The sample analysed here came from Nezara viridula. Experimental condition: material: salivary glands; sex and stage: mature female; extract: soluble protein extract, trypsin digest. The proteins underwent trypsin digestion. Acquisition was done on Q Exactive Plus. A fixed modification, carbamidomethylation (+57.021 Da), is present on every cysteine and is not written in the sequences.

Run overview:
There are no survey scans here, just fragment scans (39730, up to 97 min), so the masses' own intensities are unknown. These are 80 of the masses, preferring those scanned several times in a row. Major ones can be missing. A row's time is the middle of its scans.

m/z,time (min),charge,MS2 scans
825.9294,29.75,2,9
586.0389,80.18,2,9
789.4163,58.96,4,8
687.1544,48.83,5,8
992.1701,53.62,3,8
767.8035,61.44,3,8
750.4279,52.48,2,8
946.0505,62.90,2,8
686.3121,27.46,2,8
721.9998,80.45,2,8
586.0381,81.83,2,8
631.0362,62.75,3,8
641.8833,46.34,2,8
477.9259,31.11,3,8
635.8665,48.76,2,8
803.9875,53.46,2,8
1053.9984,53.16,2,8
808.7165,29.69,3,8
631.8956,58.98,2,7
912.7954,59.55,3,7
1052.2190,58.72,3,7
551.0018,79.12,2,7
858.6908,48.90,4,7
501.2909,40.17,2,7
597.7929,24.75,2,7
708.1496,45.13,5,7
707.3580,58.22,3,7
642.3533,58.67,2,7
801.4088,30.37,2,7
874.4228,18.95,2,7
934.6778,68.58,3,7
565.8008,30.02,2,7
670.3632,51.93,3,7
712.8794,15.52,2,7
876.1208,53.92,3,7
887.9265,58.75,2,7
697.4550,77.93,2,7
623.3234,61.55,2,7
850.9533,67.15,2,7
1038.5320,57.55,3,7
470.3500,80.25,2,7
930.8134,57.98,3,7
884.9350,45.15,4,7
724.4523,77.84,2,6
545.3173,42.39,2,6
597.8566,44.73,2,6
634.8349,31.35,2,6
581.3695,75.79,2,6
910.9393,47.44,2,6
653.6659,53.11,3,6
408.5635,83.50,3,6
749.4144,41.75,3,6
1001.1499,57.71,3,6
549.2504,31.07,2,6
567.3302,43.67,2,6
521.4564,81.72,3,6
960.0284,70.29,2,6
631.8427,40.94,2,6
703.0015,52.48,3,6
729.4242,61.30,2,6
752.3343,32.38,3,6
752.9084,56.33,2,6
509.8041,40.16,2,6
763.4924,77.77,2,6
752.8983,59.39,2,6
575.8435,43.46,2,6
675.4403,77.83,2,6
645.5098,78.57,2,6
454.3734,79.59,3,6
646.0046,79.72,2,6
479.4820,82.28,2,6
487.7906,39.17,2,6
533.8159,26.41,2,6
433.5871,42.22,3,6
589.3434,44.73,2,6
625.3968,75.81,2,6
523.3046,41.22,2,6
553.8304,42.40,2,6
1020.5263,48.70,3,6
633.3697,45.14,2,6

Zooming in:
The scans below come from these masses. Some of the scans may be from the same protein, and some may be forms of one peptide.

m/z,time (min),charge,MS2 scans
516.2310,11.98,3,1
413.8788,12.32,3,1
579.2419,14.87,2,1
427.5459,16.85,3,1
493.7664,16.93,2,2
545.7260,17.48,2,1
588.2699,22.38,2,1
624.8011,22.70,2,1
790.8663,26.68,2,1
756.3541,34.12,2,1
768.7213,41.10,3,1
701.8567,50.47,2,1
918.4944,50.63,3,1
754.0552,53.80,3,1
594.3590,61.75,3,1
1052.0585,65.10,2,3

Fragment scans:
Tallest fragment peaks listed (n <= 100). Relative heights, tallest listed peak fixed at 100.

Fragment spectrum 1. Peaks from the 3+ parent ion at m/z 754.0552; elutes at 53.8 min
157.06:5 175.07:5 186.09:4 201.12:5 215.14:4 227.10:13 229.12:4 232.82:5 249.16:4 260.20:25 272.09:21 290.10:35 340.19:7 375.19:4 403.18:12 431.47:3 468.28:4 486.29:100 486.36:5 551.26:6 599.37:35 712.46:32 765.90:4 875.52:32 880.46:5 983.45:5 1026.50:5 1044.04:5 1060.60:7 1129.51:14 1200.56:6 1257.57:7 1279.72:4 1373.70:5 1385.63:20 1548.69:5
Peaks accounted for: 157.06 (b2-H2O+), 175.07 (b2+), 186.09 (int. GQ), 201.12 (int. DL-CO), 227.10 (int. PE), 229.12 (int. DL), 260.20 (y2+), 272.09 (b3-H2O+), 290.10 (b3+), 340.19 (int. IPE), 375.19 (a4+), 403.18 (b4+), 468.28 (y4-H2O+), 486.29 (y4+), 599.37 (y5+), 712.46 (y6+), 765.90 (y13++), 875.52 (y7+), 1060.60 (y9+), 1129.51 (b10+), 1200.56 (b11+), 1257.57 (b12+), 1385.63 (b13+), 1548.69 (b14+)
Putative peptide: SSDLVDLHDFAGQYIIPELK
Certainty: very high
Other possibilities: none
Protein: Exportin-2 (NEZAVI_LOCUS654, A0A9P0E1H7)

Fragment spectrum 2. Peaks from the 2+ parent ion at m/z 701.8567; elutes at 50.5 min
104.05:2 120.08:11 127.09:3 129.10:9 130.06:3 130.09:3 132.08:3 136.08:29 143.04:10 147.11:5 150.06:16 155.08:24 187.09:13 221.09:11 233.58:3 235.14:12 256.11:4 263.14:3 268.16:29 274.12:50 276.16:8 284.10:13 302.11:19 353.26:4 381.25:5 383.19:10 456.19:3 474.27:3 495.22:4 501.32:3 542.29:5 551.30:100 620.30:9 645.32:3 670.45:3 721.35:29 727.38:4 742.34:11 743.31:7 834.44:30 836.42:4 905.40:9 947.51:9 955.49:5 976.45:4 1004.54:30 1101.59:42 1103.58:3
Peaks accounted for: 104.05 (M immonium), 127.09 (int. PG-CO), 129.10 (y1-H2O+), 130.09 (y1-NH3+), 147.11 (y1+), 155.08 (int. PG), 268.16 (int. PGL), 274.12 (a2+), 276.16 (y2+), 284.10 (b2-H2O+), 302.11 (b2+), 381.25 (int. PGLL), 456.19 (b4+), 474.27 (y8++), 542.29 (y10-H2O++), 551.30 (y10++), 620.30 (y5+), 721.35 (y6+), 834.44 (y7+), 1004.54 (y9+), 1101.59 (y10+)
Putative peptide: DWPGLLTNMVEK
Certainty: very high
Other possibilities: none
Protein: Exportin-2 (NEZAVI_LOCUS654, A0A9P0E1H7)

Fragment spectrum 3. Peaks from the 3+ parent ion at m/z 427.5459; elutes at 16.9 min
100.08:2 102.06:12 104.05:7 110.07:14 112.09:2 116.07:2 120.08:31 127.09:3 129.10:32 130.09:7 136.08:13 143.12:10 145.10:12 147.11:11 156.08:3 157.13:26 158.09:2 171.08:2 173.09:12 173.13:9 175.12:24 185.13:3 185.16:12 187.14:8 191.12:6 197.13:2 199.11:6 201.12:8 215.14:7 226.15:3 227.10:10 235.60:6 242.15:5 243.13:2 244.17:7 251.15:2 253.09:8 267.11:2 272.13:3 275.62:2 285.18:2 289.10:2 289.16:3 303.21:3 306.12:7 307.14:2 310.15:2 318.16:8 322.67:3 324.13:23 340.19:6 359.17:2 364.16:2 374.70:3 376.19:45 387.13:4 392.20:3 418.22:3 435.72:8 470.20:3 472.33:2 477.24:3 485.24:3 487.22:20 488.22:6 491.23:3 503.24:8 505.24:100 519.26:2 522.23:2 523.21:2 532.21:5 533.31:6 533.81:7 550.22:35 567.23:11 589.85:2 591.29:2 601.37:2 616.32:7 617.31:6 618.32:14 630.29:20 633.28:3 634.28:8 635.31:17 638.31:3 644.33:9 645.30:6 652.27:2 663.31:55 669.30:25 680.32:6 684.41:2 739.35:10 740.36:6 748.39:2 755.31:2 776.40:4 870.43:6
Peaks accounted for: 102.06 (E immonium), 110.07 (H immonium), 112.09 (R-NH3 immonium), 158.09 (y1-NH3+), 175.12 (y1+), 199.11 (int. PE-CO), 215.14 (int. EL-CO), 227.10 (int. PE), 243.13 (int. EL), 253.09 (int. DH), 272.13 (y2-NH3+), 275.62 (b5++), 289.16 (y2+), 306.12 (b3-H2O+), 324.13 (b3+), 340.19 (int. PEL), 359.17 (y3-NH3+), 364.16 (int. HPE), 376.19 (y3+), 477.24 (int. HPEL), 487.22 (y4-H2O+), 505.24 (y4+), 522.23 (a5+), 532.21 (b5-H2O+), 550.22 (b5+), 618.32 (y5+), 635.31 (a6+), 645.30 (b6-H2O+), 663.31 (b6+), 776.40 (b7+)
Putative peptide: ADHPELIESNR
Certainty: very high
Other possibilities: none
Protein: protein-L-isoaspartate(D-aspartate) O-methyltransferase (NEZAVI_LOCUS12806, A0A9P0HMJ4)

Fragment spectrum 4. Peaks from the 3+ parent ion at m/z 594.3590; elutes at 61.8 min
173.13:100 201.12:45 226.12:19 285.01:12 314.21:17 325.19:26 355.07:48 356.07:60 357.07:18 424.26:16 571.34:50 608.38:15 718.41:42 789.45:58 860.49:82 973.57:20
Peaks accounted for: 173.13 (a2+), 201.12 (b2+), 226.12 (int. PQ), 314.21 (b3+), 325.19 (int. PQV), 424.26 (int. PQVV), 571.34 (y5+), 608.38 (int. PQVVIA), 718.41 (y6+), 789.45 (y7+), 860.49 (y8+), 973.57 (y9+)
Putative peptide: SLLAPQVVIAAFPDIVK
Certainty: high
Other possibilities: none
Protein: Exportin-2 (NEZAVI_LOCUS654, A0A9P0E1H7)

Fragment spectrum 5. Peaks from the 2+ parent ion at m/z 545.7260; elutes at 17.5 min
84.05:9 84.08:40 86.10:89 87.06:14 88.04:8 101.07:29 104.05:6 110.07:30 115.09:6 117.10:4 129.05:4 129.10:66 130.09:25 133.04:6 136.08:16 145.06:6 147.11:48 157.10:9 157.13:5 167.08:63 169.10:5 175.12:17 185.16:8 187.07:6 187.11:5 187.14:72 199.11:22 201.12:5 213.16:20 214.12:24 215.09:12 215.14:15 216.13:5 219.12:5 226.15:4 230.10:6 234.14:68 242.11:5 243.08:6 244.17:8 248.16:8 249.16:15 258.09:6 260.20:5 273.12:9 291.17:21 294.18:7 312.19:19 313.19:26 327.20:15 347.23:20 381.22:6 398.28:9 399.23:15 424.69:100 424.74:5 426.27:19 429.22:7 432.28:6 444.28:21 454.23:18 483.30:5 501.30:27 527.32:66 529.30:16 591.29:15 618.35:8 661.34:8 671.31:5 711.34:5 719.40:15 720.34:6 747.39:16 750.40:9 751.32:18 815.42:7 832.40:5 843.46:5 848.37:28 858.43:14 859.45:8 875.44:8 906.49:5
Peaks accounted for: 84.05 (a1+), 84.08 (K-NH3 immonium), 101.07 (Q immonium), 104.05 (M immonium), 110.07 (H immonium), 129.10 (y1-H2O+), 130.09 (y1-NH3+), 133.04 (C(cam) immonium), 136.08 (Y immonium), 147.11 (y1+), 215.09 (a2+), 216.13 (y2-H2O+), 234.14 (y2+), 243.08 (b2+), 291.17 (y3+), 424.69 (y7++), 454.23 (y4+), 591.29 (y5+), 751.32 (y6+), 848.37 (y7+)
Putative peptide: (pyro)-QMPCHYGSK
Certainty: very high
Other possibilities: none
Protein: 2-oxoisovalerate dehydrogenase subunit alpha (NEZAVI_LOCUS10217, A0A9P0HG31)
Probably co-isolated: TIQEGEATLK, 2+, precursor 545.29. Ions: 215.14 (b2+), 260.20 (y2+), 432.28 (y4+), 618.35 (y6+), 747.39 (y7+), 875.44 (y8+)

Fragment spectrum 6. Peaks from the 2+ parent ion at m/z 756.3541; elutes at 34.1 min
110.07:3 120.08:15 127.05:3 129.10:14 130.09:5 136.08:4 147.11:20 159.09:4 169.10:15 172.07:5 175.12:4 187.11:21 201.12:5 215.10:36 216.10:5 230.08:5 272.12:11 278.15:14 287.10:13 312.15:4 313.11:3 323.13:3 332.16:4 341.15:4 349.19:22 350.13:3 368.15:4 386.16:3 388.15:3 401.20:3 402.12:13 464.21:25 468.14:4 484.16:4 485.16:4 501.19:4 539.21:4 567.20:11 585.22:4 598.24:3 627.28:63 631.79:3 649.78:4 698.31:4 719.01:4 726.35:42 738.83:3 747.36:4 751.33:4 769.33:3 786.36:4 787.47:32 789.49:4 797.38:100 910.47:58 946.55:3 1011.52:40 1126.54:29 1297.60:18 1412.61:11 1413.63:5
Peaks accounted for: 129.10 (y1-H2O+), 130.09 (y1-NH3+), 136.08 (Y immonium), 147.11 (y1+), 172.07 (int. GN), 187.11 (a2+), 215.10 (b2+), 230.08 (int. ND), 272.12 (b3+), 278.15 (y2+), 287.10 (int. DGN), 332.16 (y3-NH3+), 349.19 (y3+), 350.13 (int. YDA), 368.15 (b4-H2O+), 386.16 (b4+), 388.15 (int. GNDT), 401.20 (int. DTLA), 402.12 (int. DGND), 464.21 (y4+), 484.16 (b5-NH3+), 501.19 (b5+), 627.28 (y5+), 726.35 (y6+), 769.33 (b8-NH3+), 786.36 (b8+), 797.38 (y7+), 910.47 (y8+), 1011.52 (y9+), 1126.54 (y10+), 1297.60 (y12+)
Putative peptide: VDGNDTLAVYDAMK
Certainty: very high
Other possibilities: none
Protein: 2-oxoisovalerate dehydrogenase subunit alpha (NEZAVI_LOCUS10217, A0A9P0HG31)

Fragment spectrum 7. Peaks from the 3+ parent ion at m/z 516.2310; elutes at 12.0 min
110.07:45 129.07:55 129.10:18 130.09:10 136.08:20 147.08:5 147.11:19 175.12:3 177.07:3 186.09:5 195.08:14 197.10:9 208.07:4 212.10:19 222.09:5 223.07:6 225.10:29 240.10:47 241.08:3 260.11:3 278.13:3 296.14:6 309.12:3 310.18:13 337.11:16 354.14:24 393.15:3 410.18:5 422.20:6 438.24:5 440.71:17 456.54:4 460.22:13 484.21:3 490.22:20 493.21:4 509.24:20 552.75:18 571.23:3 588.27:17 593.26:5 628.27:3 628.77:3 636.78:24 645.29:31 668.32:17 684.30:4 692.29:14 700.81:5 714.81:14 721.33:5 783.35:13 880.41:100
Peaks accounted for: 110.07 (H immonium), 129.10 (y1-H2O+), 130.09 (y1-NH3+), 136.08 (Y immonium), 147.08 (y2-NH3++), 147.11 (y1+), 186.09 (int. NA), 197.10 (int. SH-CO), 225.10 (int. SH), 240.10 (b2-H2O+), 241.08 (b2-NH3+), 278.13 (int. ASH-H2O), 296.14 (int. ASH), 310.18 (y2+), 354.14 (b3-H2O+), 410.18 (int. NASH), 438.24 (y3+), 440.71 (y7++), 509.24 (y8++), 552.75 (y9++), 571.23 (int. PDTEQ), 588.27 (y10++), 636.78 (y11-NH3++), 645.29 (y11++), 668.32 (y5+), 700.81 (y12-NH3++), 783.35 (y6+), 880.41 (y7+)
Putative peptide: EQNASHPDTEQYK
Certainty: very high
Other possibilities: none
Protein: YLP motif-containing protein 1 (NEZAVI_LOCUS3010, A0A9P0E8P0)

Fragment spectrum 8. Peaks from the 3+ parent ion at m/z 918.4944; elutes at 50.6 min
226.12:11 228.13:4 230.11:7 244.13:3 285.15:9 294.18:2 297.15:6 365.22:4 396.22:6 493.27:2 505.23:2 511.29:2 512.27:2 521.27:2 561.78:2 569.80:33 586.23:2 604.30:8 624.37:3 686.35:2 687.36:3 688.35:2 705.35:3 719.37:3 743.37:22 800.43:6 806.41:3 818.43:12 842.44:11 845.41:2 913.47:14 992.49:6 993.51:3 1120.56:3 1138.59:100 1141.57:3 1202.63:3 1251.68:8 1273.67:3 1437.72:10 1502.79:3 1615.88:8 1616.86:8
Peaks accounted for: 226.12 (b2-H2O+), 228.13 (int. AVG), 230.11 (int. TQ), 244.13 (b2+), 294.18 (y2+), 297.15 (int. PQA), 365.22 (y3+), 396.22 (int. PQAV), 505.23 (b4+), 511.29 (int. PLATQ), 512.27 (y10-H2O++), 521.27 (y10++), 569.80 (y11++), 604.30 (b5+), 686.35 (y6+), 687.36 (b6-H2O+), 705.35 (b6+), 743.37 (y7+), 800.43 (b7-H2O+), 818.43 (b7+), 842.44 (y8+), 913.47 (y9+), 992.49 (b9+), 1120.56 (y11-H2O+), 1138.59 (y11+), 1202.63 (b11+), 1251.68 (y12+), 1273.67 (b12+), 1502.79 (b14+), 1615.88 (b15+)
Putative peptide: DKNFVTISSPLATQIPQAVGSAYAFK
Certainty: high
Other possibilities: none
Protein: 2-oxoisovalerate dehydrogenase subunit alpha (NEZAVI_LOCUS10217, A0A9P0HG31)

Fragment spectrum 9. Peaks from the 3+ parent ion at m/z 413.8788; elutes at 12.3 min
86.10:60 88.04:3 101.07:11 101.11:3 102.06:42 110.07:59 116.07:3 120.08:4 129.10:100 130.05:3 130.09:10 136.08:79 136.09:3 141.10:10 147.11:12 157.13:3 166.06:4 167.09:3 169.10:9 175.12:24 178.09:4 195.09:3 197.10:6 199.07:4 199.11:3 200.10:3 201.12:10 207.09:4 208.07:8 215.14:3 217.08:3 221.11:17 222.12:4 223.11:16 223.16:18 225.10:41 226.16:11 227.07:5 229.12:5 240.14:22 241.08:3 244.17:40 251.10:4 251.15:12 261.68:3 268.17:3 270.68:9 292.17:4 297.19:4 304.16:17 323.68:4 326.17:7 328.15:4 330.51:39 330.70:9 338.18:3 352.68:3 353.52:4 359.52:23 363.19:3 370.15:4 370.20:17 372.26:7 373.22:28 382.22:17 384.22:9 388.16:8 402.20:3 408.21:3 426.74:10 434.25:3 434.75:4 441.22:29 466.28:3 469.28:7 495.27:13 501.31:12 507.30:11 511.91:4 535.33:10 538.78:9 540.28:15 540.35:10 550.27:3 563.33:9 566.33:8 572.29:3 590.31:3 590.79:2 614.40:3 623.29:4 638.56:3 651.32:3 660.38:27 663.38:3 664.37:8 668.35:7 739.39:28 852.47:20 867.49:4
Peaks accounted for: 86.10 (L/I immonium), 101.07 (Q immonium), 102.06 (E immonium), 110.07 (H immonium), 136.08 (Y immonium), 175.12 (y1+), 221.11 (y3++), 223.11 (a2+), 251.10 (b2+), 304.16 (y2+), 326.17 (y5-NH3++), 330.51 (y8+++), 338.18 (int. SHI), 359.52 (y9+++), 370.15 (b3-H2O+), 370.20 (y6++), 388.16 (b3+), 408.21 (precursor-NH3+++), 426.74 (y7++), 441.22 (y3+), 495.27 (y8++), 538.78 (y9++), 540.28 (y4+), 572.29 (b5+), 651.32 (y5-NH3+), 668.35 (y5+), 739.39 (y6+), 852.47 (y7+)
Putative peptide: YSHIAQVHER
Certainty: very high
Other possibilities: none
Protein: USP domain-containing protein (NEZAVI_LOCUS11298, A0A9P0HIN5)
Probably co-isolated: SHGVNQLKPTR, 3+, precursor 412.90. Ions: 225.10 (b2+), 373.22 (y3+), 501.31 (y4+), 614.40 (y5+), 623.29 (b6+)

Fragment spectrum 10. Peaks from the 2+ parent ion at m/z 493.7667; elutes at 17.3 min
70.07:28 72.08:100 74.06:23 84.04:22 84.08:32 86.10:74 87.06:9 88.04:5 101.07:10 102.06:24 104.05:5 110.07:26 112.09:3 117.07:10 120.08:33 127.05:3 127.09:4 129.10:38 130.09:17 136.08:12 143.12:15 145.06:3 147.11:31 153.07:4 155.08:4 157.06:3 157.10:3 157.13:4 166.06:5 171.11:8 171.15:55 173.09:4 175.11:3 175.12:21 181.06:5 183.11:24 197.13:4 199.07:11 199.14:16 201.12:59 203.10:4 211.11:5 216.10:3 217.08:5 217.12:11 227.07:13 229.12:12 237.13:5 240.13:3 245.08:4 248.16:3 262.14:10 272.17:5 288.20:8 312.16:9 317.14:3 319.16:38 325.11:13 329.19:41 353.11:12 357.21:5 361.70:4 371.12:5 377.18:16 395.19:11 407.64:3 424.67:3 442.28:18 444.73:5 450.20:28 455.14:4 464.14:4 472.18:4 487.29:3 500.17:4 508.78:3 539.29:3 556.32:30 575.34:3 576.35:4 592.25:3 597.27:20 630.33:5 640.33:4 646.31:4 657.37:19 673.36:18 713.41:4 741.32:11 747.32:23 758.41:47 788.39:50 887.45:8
Peaks accounted for: 70.07 (P immonium), 72.08 (V immonium), 74.06 (T immonium), 84.04 (E-H2O immonium), 86.10 (L/I immonium), 87.06 (N immonium), 102.06 (a1+), 112.09 (R-NH3 immonium), 175.12 (y1+), 201.12 (a2+), 211.11 (b2-H2O+), 229.12 (b2+), 272.17 (y2+), 312.16 (b3-H2O+), 317.14 (int. TTN), 329.19 (y3+), 442.28 (y4+), 539.29 (y5-NH3+), 556.32 (y5+), 640.33 (b6-H2O+), 657.37 (y6+), 758.41 (y7+)
Putative peptide: EVTTNLGPR
Certainty: very high
Other possibilities: none
Protein: USP domain-containing protein (NEZAVI_LOCUS11298, A0A9P0HIN5)

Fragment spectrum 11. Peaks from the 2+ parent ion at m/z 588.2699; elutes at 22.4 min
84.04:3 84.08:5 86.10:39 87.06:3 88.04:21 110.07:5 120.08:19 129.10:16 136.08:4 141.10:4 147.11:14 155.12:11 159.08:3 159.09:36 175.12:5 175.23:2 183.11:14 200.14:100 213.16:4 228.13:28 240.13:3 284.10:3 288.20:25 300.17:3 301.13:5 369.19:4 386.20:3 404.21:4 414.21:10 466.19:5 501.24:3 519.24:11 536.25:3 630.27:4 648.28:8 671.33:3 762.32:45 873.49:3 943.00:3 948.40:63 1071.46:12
Peaks accounted for: 84.04 (E-H2O immonium), 84.08 (K-NH3 immonium), 86.10 (L/I immonium), 87.06 (a1+), 88.04 (D immonium), 129.10 (y1-H2O+), 147.11 (y1+), 159.09 (W immonium), 200.14 (a2+), 228.13 (b2+), 300.17 (int. LW), 301.13 (int. WN), 386.20 (y3-H2O+), 404.21 (y3+), 414.21 (b3+), 466.19 (y7-NH3++), 519.24 (y4+), 630.27 (y5-H2O+), 648.28 (y5+), 762.32 (y6+), 948.40 (y7+)
Putative peptide: NLWNEDQEK
Certainty: very high
Other possibilities: none
Protein: 2-oxoisovalerate dehydrogenase subunit alpha (NEZAVI_LOCUS10217, A0A9P0HG31)

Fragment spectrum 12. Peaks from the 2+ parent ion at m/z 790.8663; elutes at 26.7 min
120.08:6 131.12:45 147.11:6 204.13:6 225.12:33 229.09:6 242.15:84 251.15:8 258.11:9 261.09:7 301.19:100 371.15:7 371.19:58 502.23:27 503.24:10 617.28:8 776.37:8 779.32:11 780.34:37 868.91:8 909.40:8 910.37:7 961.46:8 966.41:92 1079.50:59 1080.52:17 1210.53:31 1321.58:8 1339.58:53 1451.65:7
Peaks accounted for: 147.11 (y1+), 204.13 (y2+), 225.12 (b2-NH3+), 242.15 (b2+), 258.11 (int. QE), 261.09 (int. EM), 301.19 (y3+), 371.19 (b3+), 502.23 (b4+), 503.24 (y5+), 617.28 (y6+), 780.34 (y7+), 909.40 (y8+), 966.41 (y9+), 1079.50 (y10+), 1210.53 (y11+), 1321.58 (y12-H2O+), 1339.58 (y12+)
Putative peptide: LQEMLGEYNSDPGK
Certainty: very high
Other possibilities: none
Protein: Exportin-2 (NEZAVI_LOCUS654, A0A9P0E1H7)

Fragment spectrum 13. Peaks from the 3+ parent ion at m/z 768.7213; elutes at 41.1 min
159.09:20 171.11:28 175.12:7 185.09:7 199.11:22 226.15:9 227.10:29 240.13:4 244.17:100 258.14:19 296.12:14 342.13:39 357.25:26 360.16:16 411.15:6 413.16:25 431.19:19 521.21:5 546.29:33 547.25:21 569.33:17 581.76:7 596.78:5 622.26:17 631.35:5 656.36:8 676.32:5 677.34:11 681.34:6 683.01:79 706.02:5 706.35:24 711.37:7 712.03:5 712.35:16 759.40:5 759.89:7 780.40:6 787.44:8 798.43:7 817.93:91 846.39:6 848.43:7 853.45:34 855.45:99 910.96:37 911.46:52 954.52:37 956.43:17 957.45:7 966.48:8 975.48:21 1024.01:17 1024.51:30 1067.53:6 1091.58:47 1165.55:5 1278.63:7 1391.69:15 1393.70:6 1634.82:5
Peaks accounted for: 171.11 (b2+), 185.09 (int. SP), 199.11 (int. PE-CO), 226.15 (y2-H2O+), 227.10 (int. PE), 240.13 (b3-H2O+), 244.17 (y2+), 258.14 (b3+), 342.13 (int. PED), 357.25 (y3+), 360.16 (int. PFD), 413.16 (int. PEDA), 431.19 (int. DAPF), 546.29 (y11++), 569.33 (y5+), 656.36 (y6+), 681.34 (int. PFDAIH), 683.01 (y20+++), 798.43 (y8+), 817.93 (y16++), 853.45 (y17++), 855.45 (y9+), 910.96 (y18++), 911.46 (y18++ isotope), 954.52 (y10+), 966.48 (y19-H2O++), 975.48 (y19++), 1024.01 (y20++), 1024.51 (y20++ isotope), 1067.53 (y21++), 1091.58 (y11+)
Putative peptide: LGSPEDAPFDAIHVGAASPDLPK
Certainty: very high
Other possibilities: none
Protein: protein-L-isoaspartate(D-aspartate) O-methyltransferase (NEZAVI_LOCUS12806, A0A9P0HMJ4)

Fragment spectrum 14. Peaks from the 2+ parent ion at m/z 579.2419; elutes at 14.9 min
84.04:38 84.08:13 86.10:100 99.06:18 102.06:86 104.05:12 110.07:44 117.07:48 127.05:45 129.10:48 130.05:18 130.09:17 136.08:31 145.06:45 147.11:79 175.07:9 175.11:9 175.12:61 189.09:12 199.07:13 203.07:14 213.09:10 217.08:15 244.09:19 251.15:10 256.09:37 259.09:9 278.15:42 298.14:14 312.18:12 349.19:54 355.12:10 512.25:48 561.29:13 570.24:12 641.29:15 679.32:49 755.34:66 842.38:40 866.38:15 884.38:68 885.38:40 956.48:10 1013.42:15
Peaks accounted for: 84.04 (E-H2O immonium), 84.08 (K-NH3 immonium), 102.06 (E immonium), 104.05 (M immonium), 117.07 (a2+), 127.05 (b2-H2O+), 129.10 (y1-H2O+), 130.09 (y1-NH3+), 136.08 (Y immonium), 145.06 (b2+), 147.11 (y1+), 189.09 (int. SE-CO), 199.07 (int. SE-H2O), 217.08 (int. SE), 244.09 (int. EN), 256.09 (b3-H2O+), 259.09 (int. EE), 278.15 (y2+), 349.19 (y3+), 512.25 (y4+), 570.24 (precursor-H2O++), 641.29 (y5+), 755.34 (y6+), 866.38 (y7-H2O+), 884.38 (y7+), 1013.42 (y8+)
Putative peptide: GSEENEYAMK
Certainty: very high
Other possibilities: none
Protein: Exportin-2 (NEZAVI_LOCUS654, A0A9P0E1H7)

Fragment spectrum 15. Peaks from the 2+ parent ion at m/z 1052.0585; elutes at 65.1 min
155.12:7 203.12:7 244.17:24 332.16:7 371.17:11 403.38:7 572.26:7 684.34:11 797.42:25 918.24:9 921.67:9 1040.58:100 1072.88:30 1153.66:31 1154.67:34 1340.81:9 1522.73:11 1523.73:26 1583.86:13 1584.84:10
Peaks accounted for: 244.17 (y2+), 371.17 (int. IPC), 684.34 (int. PCLAEL), 1040.58 (y9+), 1153.66 (y10+), 1154.67 (y10+ isotope), 1583.86 (y14+)
Putative peptide: AFSTLDESVIPCLAELLPK
Certainty: low
Other possibilities: none
Protein: Exportin-2 (NEZAVI_LOCUS654, A0A9P0E1H7), if the peptide is right

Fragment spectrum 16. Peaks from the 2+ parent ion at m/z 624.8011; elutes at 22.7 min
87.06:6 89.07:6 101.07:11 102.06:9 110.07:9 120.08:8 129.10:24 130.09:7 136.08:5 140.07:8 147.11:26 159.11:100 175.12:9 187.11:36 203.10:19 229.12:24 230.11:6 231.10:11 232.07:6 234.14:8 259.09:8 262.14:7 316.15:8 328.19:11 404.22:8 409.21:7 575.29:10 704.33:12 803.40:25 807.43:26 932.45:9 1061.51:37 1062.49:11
Peaks accounted for: 87.06 (N immonium), 101.07 (Q immonium), 102.06 (E immonium), 129.10 (y1-H2O+), 130.09 (y1-NH3+), 147.11 (y1+), 159.11 (a2+), 187.11 (b2+), 229.12 (int. VE), 231.10 (int. EE-CO), 259.09 (int. EE), 316.15 (b3+), 575.29 (y4+), 704.33 (y5+), 803.40 (y6+), 932.45 (y7+), 1061.51 (y8+)
Putative peptide: SVEEVENWQK picked at isotope +1
Certainty: very high
Other possibilities: none
Protein: 2-oxoisovalerate dehydrogenase subunit alpha (NEZAVI_LOCUS10217, A0A9P0HG31)

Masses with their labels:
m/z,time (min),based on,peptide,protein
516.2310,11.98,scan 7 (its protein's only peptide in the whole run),EQNASHPDTEQYK,YLP motif-containing protein 1 (A0A9P0E8P0) (rests on one peptide)
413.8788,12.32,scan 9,YSHIAQVHER,USP domain-containing protein (A0A9P0HIN5)
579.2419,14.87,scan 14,GSEENEYAMK,Exportin-2 (A0A9P0E1H7)
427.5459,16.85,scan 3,ADHPELIESNR,protein-L-isoaspartate(D-aspartate) O-methyltransferase (A0A9P0HMJ4)
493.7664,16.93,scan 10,EVTTNLGPR,USP domain-containing protein (A0A9P0HIN5)
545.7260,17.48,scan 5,(pyro)-QMPCHYGSK,2-oxoisovalerate dehydrogenase subunit alpha (A0A9P0HG31)
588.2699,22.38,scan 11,NLWNEDQEK,2-oxoisovalerate dehydrogenase subunit alpha (A0A9P0HG31)
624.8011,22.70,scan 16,SVEEVENWQK picked at isotope +1,2-oxoisovalerate dehydrogenase subunit alpha (A0A9P0HG31)
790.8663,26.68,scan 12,LQEMLGEYNSDPGK,Exportin-2 (A0A9P0E1H7)
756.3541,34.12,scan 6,VDGNDTLAVYDAMK,2-oxoisovalerate dehydrogenase subunit alpha (A0A9P0HG31)
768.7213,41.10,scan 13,LGSPEDAPFDAIHVGAASPDLPK,protein-L-isoaspartate(D-aspartate) O-methyltransferase (A0A9P0HMJ4)
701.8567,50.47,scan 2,DWPGLLTNMVEK,Exportin-2 (A0A9P0E1H7)
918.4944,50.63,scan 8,DKNFVTISSPLATQIPQAVGSAYAFK,2-oxoisovalerate dehydrogenase subunit alpha (A0A9P0HG31)
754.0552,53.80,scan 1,SSDLVDLHDFAGQYIIPELK,Exportin-2 (A0A9P0E1H7)
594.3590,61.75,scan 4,SLLAPQVVIAAFPDIVK,Exportin-2 (A0A9P0E1H7)
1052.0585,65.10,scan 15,AFSTLDESVIPCLAELLPK (uncertain),"Exportin-2 (A0A9P0E1H7), if the peptide is right"

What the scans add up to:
- Scans 1, 2, 4, 12 and 14: 5 peptides of Exportin-2 (NEZAVI_LOCUS654, A0A9P0E1H7). These scans cover residues 128-139, 411-424, 452-471, 493-509 and 564-573 of its 966 residues. Scan 15 may belong here too.
- Scans 3 and 13: 2 peptides of protein-L-isoaspartate(D-aspartate) O-methyltransferase (NEZAVI_LOCUS12806, A0A9P0HMJ4). These scans cover residues 151-161 and 171-193 of its 283 residues.
- Scans 5, 6, 8, 11 and 16: 5 peptides of 2-oxoisovalerate dehydrogenase subunit alpha (NEZAVI_LOCUS10217, A0A9P0HG31). These scans cover residues 169-203, 277-290, 326-335 and 350-358 of its 424 residues.
- Scans 9 and 10: 2 peptides of USP domain-containing protein (NEZAVI_LOCUS11298, A0A9P0HIN5). These scans cover residues 637-646 and 784-792 of its 2514 residues.